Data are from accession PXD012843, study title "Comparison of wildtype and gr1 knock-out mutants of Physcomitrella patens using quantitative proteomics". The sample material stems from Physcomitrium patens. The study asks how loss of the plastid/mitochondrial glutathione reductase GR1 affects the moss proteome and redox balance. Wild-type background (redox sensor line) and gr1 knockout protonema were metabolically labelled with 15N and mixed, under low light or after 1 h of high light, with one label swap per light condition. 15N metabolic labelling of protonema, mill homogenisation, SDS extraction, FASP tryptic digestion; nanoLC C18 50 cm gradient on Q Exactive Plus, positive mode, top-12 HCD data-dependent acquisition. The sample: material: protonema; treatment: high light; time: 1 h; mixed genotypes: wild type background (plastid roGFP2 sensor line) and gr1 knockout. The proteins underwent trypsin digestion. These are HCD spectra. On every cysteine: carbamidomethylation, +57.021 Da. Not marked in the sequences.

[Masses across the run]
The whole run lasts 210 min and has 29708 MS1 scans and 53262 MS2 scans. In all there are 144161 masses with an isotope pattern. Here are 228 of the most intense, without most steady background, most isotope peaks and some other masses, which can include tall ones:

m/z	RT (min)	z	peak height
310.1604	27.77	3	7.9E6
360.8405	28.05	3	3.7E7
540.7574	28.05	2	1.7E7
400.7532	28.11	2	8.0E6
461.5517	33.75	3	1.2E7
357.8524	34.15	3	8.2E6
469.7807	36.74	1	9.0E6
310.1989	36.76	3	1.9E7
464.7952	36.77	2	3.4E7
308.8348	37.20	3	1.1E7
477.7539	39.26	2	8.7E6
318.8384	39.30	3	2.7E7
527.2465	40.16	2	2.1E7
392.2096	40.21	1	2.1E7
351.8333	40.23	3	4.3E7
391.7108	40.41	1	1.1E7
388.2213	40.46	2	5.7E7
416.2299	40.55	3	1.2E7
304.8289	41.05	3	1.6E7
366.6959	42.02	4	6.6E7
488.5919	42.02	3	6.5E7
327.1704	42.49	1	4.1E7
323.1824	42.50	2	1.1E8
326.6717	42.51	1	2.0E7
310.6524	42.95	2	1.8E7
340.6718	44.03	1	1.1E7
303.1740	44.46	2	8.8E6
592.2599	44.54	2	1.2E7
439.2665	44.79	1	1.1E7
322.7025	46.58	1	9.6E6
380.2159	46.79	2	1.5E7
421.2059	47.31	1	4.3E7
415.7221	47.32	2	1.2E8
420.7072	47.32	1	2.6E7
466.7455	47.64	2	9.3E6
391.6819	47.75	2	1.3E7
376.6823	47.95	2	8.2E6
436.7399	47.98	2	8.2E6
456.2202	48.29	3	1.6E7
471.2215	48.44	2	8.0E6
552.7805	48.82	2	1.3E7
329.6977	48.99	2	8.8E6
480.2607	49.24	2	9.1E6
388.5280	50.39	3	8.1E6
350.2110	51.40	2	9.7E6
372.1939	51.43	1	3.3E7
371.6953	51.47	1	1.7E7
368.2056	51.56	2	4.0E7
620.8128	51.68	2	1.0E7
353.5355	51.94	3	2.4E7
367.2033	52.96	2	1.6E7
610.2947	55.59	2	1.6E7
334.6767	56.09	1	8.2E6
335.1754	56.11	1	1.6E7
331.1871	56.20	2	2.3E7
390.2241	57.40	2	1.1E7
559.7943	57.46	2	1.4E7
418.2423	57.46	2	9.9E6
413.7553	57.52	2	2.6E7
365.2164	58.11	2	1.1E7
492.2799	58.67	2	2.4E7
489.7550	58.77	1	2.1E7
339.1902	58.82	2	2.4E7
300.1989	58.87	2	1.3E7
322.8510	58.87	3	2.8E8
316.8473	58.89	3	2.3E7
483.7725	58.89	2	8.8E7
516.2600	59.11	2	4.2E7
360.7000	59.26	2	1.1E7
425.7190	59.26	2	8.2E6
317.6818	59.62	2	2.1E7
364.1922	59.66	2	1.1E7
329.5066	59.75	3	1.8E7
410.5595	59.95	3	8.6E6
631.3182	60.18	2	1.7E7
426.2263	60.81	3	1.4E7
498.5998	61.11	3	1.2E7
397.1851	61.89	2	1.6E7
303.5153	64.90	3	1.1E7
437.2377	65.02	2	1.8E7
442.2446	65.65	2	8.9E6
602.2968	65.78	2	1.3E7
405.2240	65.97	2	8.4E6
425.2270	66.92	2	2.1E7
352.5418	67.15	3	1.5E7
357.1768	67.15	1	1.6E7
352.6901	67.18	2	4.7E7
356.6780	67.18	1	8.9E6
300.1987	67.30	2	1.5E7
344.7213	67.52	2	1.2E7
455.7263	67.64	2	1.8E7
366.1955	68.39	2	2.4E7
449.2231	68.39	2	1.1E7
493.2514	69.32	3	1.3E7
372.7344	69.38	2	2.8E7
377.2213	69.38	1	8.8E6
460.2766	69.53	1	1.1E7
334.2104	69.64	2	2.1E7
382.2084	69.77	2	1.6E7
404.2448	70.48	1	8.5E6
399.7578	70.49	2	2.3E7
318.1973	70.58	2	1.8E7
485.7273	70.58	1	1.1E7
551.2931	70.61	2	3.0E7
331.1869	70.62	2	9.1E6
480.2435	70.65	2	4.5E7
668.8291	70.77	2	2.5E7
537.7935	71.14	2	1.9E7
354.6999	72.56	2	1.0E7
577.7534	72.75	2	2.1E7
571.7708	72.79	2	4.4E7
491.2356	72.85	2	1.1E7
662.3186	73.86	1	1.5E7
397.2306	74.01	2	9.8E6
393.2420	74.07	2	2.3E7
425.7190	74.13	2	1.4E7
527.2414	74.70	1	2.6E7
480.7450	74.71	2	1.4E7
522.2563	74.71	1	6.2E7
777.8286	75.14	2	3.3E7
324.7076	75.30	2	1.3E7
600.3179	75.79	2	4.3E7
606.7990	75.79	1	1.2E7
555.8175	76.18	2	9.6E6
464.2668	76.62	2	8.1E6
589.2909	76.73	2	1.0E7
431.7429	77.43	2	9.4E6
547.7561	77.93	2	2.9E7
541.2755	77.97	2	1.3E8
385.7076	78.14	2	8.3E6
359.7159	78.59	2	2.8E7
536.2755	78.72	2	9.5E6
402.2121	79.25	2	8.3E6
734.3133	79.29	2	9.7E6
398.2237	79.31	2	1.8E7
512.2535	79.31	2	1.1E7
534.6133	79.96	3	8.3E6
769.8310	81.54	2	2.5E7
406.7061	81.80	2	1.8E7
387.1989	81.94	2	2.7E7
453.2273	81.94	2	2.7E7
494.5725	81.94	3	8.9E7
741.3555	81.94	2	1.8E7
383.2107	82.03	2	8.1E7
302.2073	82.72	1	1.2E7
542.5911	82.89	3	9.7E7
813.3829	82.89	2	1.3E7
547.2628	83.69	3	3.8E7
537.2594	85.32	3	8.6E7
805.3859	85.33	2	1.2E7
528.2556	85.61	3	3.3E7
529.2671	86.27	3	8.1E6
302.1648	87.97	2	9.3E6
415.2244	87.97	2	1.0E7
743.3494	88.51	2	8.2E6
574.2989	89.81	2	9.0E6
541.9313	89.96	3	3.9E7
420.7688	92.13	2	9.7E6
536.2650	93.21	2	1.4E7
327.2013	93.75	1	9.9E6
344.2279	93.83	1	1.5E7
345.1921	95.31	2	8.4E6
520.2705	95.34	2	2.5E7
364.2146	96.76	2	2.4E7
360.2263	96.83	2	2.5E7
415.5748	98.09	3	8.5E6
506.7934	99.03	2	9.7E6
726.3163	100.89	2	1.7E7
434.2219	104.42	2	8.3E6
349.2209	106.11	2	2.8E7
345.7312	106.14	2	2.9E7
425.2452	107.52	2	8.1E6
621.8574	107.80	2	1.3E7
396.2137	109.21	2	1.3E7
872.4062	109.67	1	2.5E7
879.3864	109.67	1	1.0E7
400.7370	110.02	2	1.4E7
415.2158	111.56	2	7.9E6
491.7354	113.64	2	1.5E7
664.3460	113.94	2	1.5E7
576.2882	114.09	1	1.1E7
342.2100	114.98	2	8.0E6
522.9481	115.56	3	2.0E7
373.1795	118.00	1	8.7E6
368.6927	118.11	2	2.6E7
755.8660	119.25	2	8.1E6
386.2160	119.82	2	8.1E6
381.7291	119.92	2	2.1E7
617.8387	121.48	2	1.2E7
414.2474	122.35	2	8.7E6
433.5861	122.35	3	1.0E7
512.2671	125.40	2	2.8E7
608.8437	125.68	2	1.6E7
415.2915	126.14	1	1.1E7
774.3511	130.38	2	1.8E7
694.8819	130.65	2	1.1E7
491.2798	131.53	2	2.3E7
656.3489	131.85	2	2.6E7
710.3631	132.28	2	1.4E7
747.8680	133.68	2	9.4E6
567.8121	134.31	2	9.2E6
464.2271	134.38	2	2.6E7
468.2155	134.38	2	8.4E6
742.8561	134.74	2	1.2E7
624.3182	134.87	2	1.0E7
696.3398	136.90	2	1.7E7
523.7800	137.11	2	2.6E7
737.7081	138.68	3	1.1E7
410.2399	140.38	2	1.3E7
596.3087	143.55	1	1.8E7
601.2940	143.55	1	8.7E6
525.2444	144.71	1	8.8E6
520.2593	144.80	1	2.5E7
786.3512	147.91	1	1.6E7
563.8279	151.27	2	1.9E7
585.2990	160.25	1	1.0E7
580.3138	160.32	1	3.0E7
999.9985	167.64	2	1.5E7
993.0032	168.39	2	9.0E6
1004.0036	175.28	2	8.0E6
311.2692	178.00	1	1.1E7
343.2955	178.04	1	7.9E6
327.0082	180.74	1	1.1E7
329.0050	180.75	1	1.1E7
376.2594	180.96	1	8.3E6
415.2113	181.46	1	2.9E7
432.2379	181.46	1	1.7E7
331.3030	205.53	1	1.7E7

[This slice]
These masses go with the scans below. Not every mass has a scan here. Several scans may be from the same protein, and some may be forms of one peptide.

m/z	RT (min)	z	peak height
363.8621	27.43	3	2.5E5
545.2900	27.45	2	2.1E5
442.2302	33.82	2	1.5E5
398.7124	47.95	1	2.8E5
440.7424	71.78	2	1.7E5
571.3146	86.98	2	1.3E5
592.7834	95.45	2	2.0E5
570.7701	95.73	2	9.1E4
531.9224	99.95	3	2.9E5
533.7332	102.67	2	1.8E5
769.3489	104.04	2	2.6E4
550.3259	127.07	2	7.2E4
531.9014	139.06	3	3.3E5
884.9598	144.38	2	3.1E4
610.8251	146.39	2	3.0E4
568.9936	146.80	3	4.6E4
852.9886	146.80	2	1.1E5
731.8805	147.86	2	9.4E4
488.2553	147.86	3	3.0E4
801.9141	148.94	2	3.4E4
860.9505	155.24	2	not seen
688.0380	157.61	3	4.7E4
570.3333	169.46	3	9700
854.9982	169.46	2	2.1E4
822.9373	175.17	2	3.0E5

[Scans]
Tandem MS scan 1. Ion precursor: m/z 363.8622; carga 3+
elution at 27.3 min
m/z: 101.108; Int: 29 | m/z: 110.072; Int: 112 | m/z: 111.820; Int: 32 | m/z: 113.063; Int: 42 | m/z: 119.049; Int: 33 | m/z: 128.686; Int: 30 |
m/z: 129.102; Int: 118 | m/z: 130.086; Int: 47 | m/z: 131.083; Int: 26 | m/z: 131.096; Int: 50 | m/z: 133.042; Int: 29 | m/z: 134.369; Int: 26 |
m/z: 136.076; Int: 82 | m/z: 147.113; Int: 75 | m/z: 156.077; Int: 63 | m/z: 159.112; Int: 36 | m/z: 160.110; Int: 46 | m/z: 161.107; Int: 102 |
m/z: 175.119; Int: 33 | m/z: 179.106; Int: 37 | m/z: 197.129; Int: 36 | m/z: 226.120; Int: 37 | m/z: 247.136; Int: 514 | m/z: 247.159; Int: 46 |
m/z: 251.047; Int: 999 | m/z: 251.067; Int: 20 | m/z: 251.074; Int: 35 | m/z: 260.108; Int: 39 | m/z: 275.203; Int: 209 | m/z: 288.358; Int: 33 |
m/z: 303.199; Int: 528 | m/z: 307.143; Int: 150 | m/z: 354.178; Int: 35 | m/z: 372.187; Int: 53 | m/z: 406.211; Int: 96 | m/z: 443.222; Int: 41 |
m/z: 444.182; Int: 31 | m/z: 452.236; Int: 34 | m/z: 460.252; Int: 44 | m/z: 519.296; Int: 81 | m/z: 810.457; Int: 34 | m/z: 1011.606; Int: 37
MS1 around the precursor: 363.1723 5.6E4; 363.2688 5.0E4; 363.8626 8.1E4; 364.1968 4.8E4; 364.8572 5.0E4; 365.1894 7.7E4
Interpreted peaks: 101.108 [a1], 129.102 [y1-18], 130.086 [y1-17], 133.042 [imm. C(cam)], 147.113 [y1], 226.120 [b2-18], 307.143 [y2], 354.178 [b3-18], 372.187 [b3], 406.211 [y3], 443.222 [b4], 519.296 [y4]
Top hit: KDQAQIVCK
Match confidence: secure, 99%

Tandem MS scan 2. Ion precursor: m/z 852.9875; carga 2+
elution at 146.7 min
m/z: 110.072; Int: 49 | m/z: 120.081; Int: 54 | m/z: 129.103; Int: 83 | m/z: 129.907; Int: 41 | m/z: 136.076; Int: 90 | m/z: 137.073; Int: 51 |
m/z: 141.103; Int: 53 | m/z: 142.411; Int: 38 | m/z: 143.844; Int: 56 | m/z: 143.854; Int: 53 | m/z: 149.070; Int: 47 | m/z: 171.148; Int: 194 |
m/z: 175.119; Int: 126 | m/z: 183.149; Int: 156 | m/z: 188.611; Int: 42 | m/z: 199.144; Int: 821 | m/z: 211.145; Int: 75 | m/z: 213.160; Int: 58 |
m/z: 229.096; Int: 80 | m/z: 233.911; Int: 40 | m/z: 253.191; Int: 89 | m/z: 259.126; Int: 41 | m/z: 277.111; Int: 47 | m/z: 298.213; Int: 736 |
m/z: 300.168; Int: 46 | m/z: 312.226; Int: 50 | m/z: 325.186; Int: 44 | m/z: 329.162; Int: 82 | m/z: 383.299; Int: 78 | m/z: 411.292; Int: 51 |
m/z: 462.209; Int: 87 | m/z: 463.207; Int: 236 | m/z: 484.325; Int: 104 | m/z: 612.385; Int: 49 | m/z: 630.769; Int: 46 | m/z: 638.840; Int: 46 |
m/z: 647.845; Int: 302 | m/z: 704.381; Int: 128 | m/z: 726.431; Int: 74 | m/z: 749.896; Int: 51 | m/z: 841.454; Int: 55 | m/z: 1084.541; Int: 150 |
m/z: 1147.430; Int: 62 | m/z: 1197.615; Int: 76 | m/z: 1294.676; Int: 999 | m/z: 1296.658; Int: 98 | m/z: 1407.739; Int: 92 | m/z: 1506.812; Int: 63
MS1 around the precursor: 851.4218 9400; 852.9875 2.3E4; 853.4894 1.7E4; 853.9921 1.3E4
Interpreted peaks: 171.148 [a2], 175.119 [y1], 183.149 [LP-28 internal], 199.144 [b2], 211.145 [LP internal], 213.160 [VL internal], 298.213 [b3], 312.226 [VVL internal], 325.186 [PLN internal], 383.299 [a4], 411.292 [b4], 484.325 [y4], 612.385 [y5], 638.840 [y11-18^2+], 647.845 [y11^2+], 704.381 [y12^2+], 726.431 [y6], 841.454 [y7], 1084.541 [y9], 1197.615 [y10], 1294.676 [y11], 1407.739 [y12], 1506.812 [y13]
Top hit: VVVLPLNEDNQPVLR
Match confidence: secure, 99%

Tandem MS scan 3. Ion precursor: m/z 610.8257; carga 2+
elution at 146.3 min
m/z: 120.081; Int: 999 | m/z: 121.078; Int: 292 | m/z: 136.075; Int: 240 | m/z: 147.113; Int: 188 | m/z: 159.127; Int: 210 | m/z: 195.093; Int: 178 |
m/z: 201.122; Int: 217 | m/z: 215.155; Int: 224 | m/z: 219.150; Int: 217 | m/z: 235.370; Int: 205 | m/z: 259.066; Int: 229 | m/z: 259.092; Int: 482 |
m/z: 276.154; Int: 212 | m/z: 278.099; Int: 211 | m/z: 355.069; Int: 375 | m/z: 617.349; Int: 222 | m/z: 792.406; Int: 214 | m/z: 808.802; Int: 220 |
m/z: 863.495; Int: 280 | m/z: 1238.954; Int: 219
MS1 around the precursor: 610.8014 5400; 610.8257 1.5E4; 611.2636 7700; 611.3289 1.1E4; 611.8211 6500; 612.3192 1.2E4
Interpreted peaks: 120.081 [imm. F], 147.113 [y1], 259.092 [b2], 276.154 [y2], 617.349 [y5], 863.495 [y7]
Top hit: EEVFVDIIEK
Match confidence: probable, 95%

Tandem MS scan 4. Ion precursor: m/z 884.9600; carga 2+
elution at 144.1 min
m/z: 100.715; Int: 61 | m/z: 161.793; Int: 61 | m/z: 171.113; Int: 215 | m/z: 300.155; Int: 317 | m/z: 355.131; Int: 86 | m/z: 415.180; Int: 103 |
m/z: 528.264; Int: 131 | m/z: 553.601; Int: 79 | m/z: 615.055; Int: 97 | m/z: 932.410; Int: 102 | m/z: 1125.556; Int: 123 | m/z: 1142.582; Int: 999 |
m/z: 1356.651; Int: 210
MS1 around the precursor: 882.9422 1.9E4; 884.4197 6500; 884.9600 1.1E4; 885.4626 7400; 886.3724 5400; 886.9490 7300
Interpreted peaks: 171.113 [b2], 300.155 [b3], 528.264 [b5], 1125.556 [y10-17], 1142.582 [y10], 1356.651 [y12]
Top hit: VAEIDVPNSLLEEQGR
Match confidence: probable, 90%

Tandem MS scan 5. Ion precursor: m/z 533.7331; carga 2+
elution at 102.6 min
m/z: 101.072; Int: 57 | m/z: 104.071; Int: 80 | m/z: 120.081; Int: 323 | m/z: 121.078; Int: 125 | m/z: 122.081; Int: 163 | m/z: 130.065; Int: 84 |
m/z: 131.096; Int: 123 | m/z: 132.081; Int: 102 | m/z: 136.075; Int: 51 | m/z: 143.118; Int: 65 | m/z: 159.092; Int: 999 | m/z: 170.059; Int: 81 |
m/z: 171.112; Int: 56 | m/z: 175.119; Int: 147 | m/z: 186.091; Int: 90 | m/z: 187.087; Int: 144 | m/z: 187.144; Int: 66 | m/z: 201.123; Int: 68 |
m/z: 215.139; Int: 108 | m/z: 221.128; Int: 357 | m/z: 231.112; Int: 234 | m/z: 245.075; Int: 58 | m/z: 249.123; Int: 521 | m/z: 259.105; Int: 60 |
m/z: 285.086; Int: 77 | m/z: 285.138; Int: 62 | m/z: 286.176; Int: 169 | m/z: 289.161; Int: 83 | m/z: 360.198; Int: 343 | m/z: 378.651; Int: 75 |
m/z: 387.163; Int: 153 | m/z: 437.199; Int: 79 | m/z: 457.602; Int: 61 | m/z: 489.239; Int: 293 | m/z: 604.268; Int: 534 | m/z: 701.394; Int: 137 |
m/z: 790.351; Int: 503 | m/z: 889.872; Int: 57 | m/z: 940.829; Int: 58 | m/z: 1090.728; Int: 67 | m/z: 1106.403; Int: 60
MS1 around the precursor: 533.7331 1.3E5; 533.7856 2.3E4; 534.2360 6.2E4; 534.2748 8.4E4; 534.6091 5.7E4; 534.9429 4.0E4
Interpreted peaks: 120.081 [imm. F], 159.092 [imm. W], 175.119 [y1], 245.075 [DE internal], 249.123 [a2], 259.105 [b2-18], 289.161 [y2], 360.198 [y3], 387.163 [y6-17^2+], 489.239 [y4], 604.268 [y5], 790.351 [y6]
Top hit: EFWDEANR
Match confidence: secure, 99%

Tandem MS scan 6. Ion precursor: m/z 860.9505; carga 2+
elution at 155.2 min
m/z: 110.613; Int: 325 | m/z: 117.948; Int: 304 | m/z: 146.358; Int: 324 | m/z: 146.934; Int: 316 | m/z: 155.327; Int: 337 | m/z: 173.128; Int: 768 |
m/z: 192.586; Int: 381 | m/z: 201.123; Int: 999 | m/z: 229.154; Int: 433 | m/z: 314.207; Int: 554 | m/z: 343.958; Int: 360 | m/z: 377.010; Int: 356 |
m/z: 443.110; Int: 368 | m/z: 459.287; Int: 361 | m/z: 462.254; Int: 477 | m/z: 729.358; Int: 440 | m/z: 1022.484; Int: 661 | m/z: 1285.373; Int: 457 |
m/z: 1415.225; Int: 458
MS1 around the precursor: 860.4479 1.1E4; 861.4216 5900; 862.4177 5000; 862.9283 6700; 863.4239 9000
Interpreted peaks: 173.128 [a2], 201.123 [b2], 314.207 [b3], 462.254 [y4], 1022.484 [y9]
Top hit: SILAEAINM(ox)EGLSLDK with an M+1 precursor
Match confidence: favoured, 80%

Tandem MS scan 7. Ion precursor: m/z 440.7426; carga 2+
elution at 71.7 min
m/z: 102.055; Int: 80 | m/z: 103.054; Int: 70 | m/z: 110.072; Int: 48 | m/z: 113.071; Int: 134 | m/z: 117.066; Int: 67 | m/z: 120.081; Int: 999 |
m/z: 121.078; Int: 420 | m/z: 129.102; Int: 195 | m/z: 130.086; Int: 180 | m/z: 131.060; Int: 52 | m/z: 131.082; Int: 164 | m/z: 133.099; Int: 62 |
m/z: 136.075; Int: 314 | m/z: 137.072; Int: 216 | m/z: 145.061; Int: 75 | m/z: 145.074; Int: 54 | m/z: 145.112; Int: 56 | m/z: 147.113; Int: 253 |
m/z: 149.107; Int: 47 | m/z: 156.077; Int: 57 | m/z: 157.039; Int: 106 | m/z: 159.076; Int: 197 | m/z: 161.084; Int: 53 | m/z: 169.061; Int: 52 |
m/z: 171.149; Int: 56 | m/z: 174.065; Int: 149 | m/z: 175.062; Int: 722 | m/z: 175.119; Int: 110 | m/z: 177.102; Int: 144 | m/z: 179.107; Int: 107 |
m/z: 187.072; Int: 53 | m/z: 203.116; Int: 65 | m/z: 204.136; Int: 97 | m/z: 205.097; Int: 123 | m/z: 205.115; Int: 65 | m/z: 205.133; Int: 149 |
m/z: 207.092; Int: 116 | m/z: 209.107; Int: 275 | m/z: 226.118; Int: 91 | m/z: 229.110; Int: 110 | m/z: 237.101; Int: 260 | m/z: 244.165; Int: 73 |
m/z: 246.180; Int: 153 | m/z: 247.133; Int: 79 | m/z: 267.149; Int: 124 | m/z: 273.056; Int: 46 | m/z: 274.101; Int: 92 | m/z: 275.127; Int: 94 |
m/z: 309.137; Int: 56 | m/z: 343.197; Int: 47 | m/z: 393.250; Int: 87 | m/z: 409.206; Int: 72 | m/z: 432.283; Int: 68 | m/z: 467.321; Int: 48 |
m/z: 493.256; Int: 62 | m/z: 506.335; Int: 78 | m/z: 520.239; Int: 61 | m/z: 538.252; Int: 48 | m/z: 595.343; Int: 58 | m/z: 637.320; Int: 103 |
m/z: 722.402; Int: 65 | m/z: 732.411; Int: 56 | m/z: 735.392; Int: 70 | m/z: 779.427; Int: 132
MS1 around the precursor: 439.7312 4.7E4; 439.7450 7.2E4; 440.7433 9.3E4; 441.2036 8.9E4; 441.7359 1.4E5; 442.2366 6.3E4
Interpreted peaks: 102.055 [imm. E], 120.081 [imm. F], 129.102 [y1-18], 130.086 [y1-17], 131.082 [a2], 147.113 [y1], 159.076 [b2], 246.180 [y2], 274.101 [GSE internal], 393.250 [y3], 506.335 [y4], 722.402 [y6], 779.427 [y7]
Top hit: TGSEIFVK
Match confidence: secure, 99%

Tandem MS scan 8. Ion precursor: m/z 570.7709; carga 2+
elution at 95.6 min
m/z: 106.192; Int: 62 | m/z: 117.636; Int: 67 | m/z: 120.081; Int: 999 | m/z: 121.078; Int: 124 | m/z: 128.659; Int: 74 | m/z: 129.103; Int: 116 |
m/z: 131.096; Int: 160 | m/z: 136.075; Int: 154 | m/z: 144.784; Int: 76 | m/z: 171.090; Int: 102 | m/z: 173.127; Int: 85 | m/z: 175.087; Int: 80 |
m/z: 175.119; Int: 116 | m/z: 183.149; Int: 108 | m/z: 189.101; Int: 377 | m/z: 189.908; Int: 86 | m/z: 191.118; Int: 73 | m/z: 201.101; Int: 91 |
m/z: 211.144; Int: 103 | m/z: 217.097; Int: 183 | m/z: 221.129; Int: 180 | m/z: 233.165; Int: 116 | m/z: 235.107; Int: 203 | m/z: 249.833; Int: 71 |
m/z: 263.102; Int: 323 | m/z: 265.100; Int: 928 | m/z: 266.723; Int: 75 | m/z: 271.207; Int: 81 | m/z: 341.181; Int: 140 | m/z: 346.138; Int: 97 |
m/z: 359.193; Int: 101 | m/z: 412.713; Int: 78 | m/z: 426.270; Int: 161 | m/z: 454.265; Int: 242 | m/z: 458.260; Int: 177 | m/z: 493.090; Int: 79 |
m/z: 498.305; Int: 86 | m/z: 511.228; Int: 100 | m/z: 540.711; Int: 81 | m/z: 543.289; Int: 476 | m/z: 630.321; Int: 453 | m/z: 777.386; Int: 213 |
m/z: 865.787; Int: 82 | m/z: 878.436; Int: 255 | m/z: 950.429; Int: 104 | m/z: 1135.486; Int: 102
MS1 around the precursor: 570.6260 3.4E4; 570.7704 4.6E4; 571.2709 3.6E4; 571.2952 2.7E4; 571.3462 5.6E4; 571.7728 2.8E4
Interpreted peaks: 120.081 [imm. F], 175.119 [y1], 235.107 [a2], 263.102 [b2], 346.138 [b3-18], 543.289 [y5], 630.321 [y6], 777.386 [y7], 878.436 [y8]
Top hit: FDTFSPAAER
Match confidence: secure, 99%

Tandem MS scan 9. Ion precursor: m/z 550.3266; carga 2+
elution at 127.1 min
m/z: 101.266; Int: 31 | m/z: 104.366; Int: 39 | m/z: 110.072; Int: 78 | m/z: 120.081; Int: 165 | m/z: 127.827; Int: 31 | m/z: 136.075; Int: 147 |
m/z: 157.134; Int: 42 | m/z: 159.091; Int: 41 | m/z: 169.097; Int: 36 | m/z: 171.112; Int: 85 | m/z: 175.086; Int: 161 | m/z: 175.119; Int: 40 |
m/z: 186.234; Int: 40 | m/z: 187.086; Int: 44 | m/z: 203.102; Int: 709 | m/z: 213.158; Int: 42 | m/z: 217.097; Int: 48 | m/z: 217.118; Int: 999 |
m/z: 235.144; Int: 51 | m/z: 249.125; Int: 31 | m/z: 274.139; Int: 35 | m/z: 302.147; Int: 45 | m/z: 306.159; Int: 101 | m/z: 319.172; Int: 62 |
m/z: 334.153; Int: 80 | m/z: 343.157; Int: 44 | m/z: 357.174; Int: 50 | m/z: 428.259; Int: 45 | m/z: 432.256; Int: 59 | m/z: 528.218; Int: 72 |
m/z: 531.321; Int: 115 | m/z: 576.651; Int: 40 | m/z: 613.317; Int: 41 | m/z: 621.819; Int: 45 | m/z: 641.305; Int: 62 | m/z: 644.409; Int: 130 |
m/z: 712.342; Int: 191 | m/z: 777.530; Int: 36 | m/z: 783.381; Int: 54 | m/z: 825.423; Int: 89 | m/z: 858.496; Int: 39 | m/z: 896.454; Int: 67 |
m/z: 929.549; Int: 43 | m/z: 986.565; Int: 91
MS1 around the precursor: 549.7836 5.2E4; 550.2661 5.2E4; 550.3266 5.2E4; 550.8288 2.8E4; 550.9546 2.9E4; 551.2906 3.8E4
Interpreted peaks: 171.112 [b2], 175.119 [y1], 302.147 [y3-17], 319.172 [y3], 357.174 [b4], 432.256 [y4], 531.321 [y5], 644.409 [y6], 858.496 [y8], 929.549 [y9], 986.565 [y10]
Top hit: LGADVIVIGSR
Match confidence: secure, 99%

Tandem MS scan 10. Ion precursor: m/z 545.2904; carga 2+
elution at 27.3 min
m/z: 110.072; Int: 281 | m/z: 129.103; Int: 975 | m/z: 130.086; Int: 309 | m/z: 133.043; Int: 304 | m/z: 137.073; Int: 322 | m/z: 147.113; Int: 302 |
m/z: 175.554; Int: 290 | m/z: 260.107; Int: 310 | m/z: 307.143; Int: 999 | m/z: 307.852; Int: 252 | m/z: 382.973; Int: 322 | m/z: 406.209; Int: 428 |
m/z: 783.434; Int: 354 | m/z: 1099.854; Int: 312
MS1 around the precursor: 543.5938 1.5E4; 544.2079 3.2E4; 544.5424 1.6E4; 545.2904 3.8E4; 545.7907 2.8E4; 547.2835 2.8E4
The same neutral mass as scan 1, at another charge and at about the same time. Shared peaks include that scan's y1, y2 and y3.
Interpreted peaks: 129.103 [y1-18], 130.086 [y1-17], 133.043 [imm. C(cam)], 147.113 [y1], 260.107 [VC internal], 307.143 [y2], 406.209 [y3], 783.434 [b7]
Top hit: KDQAQIVCK
Match confidence: probable, 90%

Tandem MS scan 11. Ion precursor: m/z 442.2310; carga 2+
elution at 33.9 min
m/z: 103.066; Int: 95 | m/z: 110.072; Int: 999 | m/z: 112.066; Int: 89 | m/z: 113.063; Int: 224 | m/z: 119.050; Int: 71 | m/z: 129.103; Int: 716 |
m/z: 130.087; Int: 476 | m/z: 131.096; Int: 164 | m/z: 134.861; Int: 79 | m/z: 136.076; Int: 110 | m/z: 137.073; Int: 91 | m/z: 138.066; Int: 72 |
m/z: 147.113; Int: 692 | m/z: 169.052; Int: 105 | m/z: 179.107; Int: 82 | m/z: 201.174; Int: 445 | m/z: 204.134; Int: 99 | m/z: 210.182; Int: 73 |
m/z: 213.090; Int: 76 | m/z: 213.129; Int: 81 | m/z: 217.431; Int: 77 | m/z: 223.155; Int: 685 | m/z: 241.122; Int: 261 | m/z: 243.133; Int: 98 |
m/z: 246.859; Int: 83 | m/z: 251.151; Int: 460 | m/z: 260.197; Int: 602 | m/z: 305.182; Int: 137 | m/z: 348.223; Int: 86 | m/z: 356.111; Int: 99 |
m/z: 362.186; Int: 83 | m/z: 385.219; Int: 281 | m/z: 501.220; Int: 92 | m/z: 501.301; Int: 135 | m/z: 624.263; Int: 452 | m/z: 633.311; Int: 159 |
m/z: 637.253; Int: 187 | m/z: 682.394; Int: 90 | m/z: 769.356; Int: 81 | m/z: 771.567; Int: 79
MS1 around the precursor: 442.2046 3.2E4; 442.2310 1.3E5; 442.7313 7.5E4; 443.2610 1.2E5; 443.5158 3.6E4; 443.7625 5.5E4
Interpreted peaks: 110.072 [imm. H], 129.103 [y1-18], 130.087 [y1-17], 147.113 [y1], 223.155 [a2], 243.133 [IE internal], 251.151 [b2], 260.197 [y2], 362.186 [b3-18], 624.263 [b5], 633.311 [y5]
Top hit: HIEEDLK
Match confidence: probable, 85%

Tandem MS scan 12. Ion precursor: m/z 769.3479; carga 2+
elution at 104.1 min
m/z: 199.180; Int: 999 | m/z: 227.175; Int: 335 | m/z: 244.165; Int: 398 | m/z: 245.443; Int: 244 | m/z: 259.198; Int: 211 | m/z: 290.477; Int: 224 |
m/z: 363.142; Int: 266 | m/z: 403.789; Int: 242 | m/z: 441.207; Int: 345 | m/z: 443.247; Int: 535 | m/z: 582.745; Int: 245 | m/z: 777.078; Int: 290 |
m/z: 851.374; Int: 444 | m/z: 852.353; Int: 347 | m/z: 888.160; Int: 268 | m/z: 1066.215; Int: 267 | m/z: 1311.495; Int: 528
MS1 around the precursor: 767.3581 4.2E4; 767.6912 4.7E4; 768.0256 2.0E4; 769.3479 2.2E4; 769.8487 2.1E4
Interpreted peaks: 199.180 [a2], 227.175 [b2], 244.165 [y2], 851.374 [y7], 1311.495 [y11]
Top hit: LLDDTESCSCLPK
Match confidence: probable, 90%

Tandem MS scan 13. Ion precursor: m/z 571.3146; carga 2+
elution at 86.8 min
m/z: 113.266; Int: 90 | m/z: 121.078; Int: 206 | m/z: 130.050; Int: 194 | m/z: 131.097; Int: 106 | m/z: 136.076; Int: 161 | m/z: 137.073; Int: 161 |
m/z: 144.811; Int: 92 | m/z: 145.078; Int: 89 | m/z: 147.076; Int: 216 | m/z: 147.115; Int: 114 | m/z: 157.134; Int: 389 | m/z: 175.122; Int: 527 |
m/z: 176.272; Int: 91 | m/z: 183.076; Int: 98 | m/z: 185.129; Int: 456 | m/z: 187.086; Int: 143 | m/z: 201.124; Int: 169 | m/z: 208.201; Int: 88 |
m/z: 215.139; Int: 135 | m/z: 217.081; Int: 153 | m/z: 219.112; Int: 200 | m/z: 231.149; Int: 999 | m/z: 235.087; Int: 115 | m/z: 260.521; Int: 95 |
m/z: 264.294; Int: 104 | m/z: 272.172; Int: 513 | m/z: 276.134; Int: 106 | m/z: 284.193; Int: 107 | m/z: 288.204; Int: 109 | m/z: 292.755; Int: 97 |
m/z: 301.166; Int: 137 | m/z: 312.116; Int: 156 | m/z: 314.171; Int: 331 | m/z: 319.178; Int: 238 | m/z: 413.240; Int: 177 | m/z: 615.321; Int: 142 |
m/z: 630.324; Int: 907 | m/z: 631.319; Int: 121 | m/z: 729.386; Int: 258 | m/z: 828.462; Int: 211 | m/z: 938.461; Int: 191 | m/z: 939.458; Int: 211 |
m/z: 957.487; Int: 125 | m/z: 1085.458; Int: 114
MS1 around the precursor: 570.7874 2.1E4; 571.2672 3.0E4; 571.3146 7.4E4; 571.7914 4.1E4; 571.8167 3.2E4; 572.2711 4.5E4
Interpreted peaks: 157.134 [a2], 175.122 [y1], 185.129 [b2], 314.171 [b3], 413.240 [b4], 630.324 [y5], 729.386 [y6], 828.462 [y7], 957.487 [y8]
Top hit: ALEVVPTEQR
Match confidence: secure, 99%

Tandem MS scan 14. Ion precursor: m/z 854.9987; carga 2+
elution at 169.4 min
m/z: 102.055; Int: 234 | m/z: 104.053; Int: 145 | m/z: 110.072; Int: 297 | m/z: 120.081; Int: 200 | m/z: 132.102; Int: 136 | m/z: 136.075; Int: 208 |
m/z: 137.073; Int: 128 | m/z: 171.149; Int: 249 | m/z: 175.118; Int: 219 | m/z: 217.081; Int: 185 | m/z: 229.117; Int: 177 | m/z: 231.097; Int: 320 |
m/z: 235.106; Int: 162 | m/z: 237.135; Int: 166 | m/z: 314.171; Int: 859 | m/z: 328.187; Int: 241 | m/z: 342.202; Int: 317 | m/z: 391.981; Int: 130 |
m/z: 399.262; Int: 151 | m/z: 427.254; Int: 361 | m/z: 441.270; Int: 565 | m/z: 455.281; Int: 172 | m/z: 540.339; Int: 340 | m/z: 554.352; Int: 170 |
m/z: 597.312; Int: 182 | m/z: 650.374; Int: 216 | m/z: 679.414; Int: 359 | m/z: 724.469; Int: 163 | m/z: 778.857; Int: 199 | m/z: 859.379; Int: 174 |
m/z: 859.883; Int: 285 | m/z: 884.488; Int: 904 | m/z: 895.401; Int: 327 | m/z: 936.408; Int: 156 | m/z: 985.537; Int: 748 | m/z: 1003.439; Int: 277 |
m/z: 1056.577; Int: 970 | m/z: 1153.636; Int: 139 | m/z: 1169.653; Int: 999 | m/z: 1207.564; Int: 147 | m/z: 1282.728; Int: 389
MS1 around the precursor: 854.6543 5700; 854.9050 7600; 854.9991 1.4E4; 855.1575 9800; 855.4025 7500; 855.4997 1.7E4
Interpreted peaks: 102.055 [imm. E], 171.149 [a2], 175.118 [y1], 229.117 [DL internal], 314.171 [b3], 328.187 [VDL internal], 342.202 [DLL internal], 399.262 [a4], 427.254 [b4], 441.270 [VDLL internal], 540.339 [b5], 724.469 [b7], 884.488 [y7], 985.537 [y8], 1056.577 [y9], 1169.653 [y10], 1282.728 [y11]
Top hit: VVDLLLATPEEQILR
Match confidence: secure, 99%

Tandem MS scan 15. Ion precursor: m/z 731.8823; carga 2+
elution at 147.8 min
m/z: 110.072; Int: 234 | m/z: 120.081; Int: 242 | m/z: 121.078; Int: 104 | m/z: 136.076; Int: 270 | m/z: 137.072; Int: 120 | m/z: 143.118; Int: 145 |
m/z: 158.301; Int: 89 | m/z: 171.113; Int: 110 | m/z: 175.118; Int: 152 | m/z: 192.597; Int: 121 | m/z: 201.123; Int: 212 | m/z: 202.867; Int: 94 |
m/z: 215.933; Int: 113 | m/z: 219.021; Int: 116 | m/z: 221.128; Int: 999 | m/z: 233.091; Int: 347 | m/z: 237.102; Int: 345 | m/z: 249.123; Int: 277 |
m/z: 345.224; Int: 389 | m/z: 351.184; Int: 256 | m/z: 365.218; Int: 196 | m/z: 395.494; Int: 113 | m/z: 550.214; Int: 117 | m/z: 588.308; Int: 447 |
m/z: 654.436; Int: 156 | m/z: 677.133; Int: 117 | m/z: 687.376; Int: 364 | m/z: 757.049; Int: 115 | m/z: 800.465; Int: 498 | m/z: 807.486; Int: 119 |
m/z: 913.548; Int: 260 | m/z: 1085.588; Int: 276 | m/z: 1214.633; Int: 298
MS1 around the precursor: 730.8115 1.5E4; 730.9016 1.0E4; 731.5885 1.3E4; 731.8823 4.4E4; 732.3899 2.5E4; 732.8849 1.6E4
Interpreted peaks: 120.081 [imm. F], 143.118 [GI-28 internal], 171.113 [GI internal], 175.118 [y1], 221.128 [a2], 249.123 [b2], 345.224 [y3], 550.214 [b5], 588.308 [y6], 687.376 [y7], 800.465 [y8], 913.548 [y9], 1085.588 [y11], 1214.633 [y12]
Top hit: TFEGDILVGADGIR
Match confidence: secure, 99%

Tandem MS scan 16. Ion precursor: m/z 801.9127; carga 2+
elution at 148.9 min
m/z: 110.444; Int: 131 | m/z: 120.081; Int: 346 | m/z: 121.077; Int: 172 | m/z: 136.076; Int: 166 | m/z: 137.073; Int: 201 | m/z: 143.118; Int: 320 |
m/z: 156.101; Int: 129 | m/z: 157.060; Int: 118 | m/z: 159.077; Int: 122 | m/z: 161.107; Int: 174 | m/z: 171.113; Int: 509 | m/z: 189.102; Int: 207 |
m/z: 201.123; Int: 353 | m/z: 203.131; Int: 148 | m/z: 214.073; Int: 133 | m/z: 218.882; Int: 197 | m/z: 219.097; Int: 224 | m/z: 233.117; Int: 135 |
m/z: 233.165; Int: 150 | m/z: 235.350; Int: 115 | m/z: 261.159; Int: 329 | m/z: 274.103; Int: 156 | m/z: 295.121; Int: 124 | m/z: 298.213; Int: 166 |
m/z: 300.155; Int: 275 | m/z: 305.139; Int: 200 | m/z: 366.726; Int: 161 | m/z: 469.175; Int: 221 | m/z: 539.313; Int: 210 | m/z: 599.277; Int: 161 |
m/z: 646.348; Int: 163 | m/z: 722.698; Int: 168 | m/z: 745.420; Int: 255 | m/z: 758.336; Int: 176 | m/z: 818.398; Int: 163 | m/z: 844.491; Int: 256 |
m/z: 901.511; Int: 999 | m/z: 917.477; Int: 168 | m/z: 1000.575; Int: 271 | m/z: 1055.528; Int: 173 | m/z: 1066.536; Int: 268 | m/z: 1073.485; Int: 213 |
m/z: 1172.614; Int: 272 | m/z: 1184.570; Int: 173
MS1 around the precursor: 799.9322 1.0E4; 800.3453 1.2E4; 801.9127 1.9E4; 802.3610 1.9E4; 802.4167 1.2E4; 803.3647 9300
Interpreted peaks: 143.118 [a2], 171.113 [b2], 300.155 [b3], 646.348 [y6], 745.420 [y7], 844.491 [y8], 901.511 [y9], 1000.575 [y10], 1172.614 [y12]
Top hit: GLEMGDVGVVDVSAVR
Match confidence: secure, 99%

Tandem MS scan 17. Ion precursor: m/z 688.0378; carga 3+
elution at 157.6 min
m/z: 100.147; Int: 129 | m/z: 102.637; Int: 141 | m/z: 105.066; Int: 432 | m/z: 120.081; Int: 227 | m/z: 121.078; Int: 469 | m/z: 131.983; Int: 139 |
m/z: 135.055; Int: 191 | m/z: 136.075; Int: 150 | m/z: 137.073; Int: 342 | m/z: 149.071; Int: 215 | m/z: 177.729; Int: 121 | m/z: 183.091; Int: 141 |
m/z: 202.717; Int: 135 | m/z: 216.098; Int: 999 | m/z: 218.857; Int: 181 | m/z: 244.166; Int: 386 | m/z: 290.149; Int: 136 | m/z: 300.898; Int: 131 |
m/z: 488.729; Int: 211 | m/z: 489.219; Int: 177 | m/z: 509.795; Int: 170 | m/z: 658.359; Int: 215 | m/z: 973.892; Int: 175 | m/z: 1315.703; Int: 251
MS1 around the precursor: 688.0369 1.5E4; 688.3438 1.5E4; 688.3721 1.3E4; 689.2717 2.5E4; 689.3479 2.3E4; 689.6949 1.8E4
Interpreted peaks: 120.081 [imm. F], 216.098 [b2], 244.166 [y2], 290.149 [AFA internal], 658.359 [y12^2+], 1315.703 [y12]
Top hit: SQIGAFAAPDVVHWAPGLPK with an M+1 precursor
Match confidence: uncertain, 60%

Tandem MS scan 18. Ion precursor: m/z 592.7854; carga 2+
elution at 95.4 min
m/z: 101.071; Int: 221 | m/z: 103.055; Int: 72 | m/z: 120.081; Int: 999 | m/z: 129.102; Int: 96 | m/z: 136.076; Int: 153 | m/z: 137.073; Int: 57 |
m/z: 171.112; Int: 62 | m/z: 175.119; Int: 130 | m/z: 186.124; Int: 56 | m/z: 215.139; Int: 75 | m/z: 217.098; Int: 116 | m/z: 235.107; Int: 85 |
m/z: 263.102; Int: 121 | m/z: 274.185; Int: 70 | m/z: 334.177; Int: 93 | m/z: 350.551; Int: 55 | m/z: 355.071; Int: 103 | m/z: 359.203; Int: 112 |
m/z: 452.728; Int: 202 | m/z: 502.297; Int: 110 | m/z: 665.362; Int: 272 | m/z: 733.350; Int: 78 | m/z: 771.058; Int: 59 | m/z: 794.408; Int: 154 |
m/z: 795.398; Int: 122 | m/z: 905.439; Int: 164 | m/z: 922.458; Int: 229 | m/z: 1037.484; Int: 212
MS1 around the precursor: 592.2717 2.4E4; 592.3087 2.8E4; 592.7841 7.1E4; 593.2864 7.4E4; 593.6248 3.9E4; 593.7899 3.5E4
Interpreted peaks: 101.071 [imm. Q], 120.081 [imm. F], 136.076 [imm. Y], 175.119 [y1], 235.107 [a2], 263.102 [b2], 274.185 [y2], 452.728 [y7-18^2+], 502.297 [y4], 665.362 [y5], 794.408 [y6], 905.439 [y7-17], 922.458 [y7], 1037.484 [y8]
Top hit: FDQEYEVVR
Match confidence: secure, 99%

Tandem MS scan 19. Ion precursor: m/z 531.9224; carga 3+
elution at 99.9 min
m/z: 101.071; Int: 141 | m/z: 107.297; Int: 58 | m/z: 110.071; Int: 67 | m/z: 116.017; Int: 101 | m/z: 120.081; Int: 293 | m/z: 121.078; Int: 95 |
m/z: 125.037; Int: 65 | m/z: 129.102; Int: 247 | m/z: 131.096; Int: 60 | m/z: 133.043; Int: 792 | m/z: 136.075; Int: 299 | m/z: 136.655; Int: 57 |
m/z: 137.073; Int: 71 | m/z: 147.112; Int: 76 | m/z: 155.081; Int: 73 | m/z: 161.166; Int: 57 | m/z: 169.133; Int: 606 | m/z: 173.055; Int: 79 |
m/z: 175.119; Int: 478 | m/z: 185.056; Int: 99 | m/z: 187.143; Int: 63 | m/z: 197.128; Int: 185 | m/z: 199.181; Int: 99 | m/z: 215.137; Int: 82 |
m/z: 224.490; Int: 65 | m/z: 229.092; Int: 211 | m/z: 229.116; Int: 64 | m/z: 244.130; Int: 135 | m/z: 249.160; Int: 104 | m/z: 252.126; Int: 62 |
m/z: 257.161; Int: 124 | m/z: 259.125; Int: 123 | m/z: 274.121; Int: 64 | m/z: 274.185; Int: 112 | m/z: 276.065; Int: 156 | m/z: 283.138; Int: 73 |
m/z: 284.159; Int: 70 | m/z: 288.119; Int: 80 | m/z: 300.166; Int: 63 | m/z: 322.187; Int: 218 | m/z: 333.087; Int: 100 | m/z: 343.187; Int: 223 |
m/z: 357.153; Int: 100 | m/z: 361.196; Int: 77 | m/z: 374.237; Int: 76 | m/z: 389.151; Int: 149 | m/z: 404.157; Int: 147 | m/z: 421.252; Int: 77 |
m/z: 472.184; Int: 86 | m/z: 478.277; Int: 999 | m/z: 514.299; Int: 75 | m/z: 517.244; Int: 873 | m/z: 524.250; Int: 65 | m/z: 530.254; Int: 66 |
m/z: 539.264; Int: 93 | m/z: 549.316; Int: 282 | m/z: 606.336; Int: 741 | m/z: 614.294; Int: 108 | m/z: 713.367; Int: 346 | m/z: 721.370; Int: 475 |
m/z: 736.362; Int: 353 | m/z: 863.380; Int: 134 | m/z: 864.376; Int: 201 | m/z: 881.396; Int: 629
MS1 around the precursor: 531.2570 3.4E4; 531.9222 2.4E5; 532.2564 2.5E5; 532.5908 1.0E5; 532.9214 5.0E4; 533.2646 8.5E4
Interpreted peaks: 120.081 [imm. F], 133.043 [imm. C(cam)], 169.133 [PV-28 internal], 173.055 [DG internal], 175.119 [y1], 197.128 [PV internal], 229.116 [DL internal], 244.130 [b2], 257.161 [y2-17], 259.125 [b4^2+], 274.121 [LC internal], 274.185 [y2], 276.065 [CD internal], 333.087 [CDG internal], 389.151 [DLC internal], 421.252 [y3], 472.184 [PVCD internal], 478.277 [y4], 517.244 [b4], 530.254 [y10-18^2+], 539.264 [y10^2+], 549.316 [y5], 606.336 [y6], 614.294 [b5], 713.367 [b6], 721.370 [y7], 863.380 [y8-18], 864.376 [y8-17], 881.396 [y8]
Top hit: KDLCPVCDGAGFVR
Match confidence: secure, 99%

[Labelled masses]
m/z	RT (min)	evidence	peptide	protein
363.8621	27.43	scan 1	KDQAQIVCK	Uncharacterized protein (A0A2K1KTD0)
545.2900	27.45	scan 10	KDQAQIVCK	Uncharacterized protein (A0A2K1KTD0)
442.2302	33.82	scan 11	HIEEDLK	UspA domain-containing protein (A0A2K1L2D2)
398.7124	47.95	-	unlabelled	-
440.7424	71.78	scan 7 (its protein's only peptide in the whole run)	TGSEIFVK	methylcrotonoyl-CoA carboxylase (A0A2K1KVM1) (rests on one peptide)
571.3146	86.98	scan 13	ALEVVPTEQR	Apyrase (A9RHV6)
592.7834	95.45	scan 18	FDQEYEVVR	peptidylprolyl isomerase (A0A7I4A568)
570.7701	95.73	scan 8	FDTFSPAAER	Zeaxanthin epoxidase, chloroplastic (A0A2K1JQJ3)
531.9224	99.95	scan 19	KDLCPVCDGAGFVR	Uncharacterized protein (A0A2K1KTD0)
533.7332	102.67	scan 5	EFWDEANR	Eukaryotic translation initiation factor 3 subunit K (A0A2K1IS09)
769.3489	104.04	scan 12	LLDDTESCSCLPK	Apyrase (A9RHV6)
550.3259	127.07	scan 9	LGADVIVIGSR	UspA domain-containing protein (A0A2K1L2D2)
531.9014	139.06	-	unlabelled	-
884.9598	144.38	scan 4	VAEIDVPNSLLEEQGR	peptidylprolyl isomerase (A0A7I4A568)
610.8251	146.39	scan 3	EEVFVDIIEK	MHD domain-containing protein (A9SLC0)
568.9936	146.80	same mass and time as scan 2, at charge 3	VVVLPLNEDNQPVLR	Eukaryotic translation initiation factor 3 subunit K (A0A2K1IS09)
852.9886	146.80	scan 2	VVVLPLNEDNQPVLR	Eukaryotic translation initiation factor 3 subunit K (A0A2K1IS09)
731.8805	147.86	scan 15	TFEGDILVGADGIR	Zeaxanthin epoxidase, chloroplastic (A0A2K1JQJ3)
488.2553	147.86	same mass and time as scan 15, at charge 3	TFEGDILVGADGIR	Zeaxanthin epoxidase, chloroplastic (A0A2K1JQJ3)
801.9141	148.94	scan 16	GLEMGDVGVVDVSAVR	peptidylprolyl isomerase (A0A7I4A568)
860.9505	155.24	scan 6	SILAEAINM(ox)EGLSLDK with an M+1 precursor (uncertain)	Eukaryotic translation initiation factor 3 subunit K (A0A2K1IS09), if the peptide is right
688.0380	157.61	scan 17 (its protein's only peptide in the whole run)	SQIGAFAAPDVVHWAPGLPK with an M+1 precursor (uncertain)	Acetyl-coenzyme A synthetase (A0A2K1L7U9), if the peptide is right (rests on one peptide)
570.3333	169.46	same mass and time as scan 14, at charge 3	VVDLLLATPEEQILR	Zeaxanthin epoxidase, chloroplastic (A0A2K1JQJ3)
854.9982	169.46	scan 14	VVDLLLATPEEQILR	Zeaxanthin epoxidase, chloroplastic (A0A2K1JQJ3)
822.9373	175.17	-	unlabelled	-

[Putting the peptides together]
- Scans 1, 10 and 19: 2 peptides of Uncharacterized protein (LOC112280347, A0A2K1KTD0). These scans cover residues 85-98 and 111-119 of its 143 residues.
- Scans 2 and 5: 2 peptides of Eukaryotic translation initiation factor 3 subunit K (LOC112273867, A0A2K1IS09). These scans cover residues 117-124 and 191-205 of its 225 residues. Scan 6 may belong here too.
- Scans 4, 16 and 18: 3 peptides of peptidylprolyl isomerase (LOC112288710, A0A7I4A568). These scans cover residues 289-304, 436-451 and 532-540 of its 571 residues.
- Scans 8, 14 and 15: 3 peptides of Zeaxanthin epoxidase, chloroplastic (LOC112289573, A0A2K1JQJ3). These scans cover residues 189-198, 249-262 and 353-367 of its 685 residues.
- Scans 9 and 11: 2 peptides of UspA domain-containing protein (LOC112294203, A0A2K1L2D2). These scans cover residues 117-127 and 157-163 of its 344 residues.
- Scans 12 and 13: 2 peptides of Apyrase (LOC112276123, A9RHV6). These scans cover residues 130-139 and 281-293 of its 471 residues.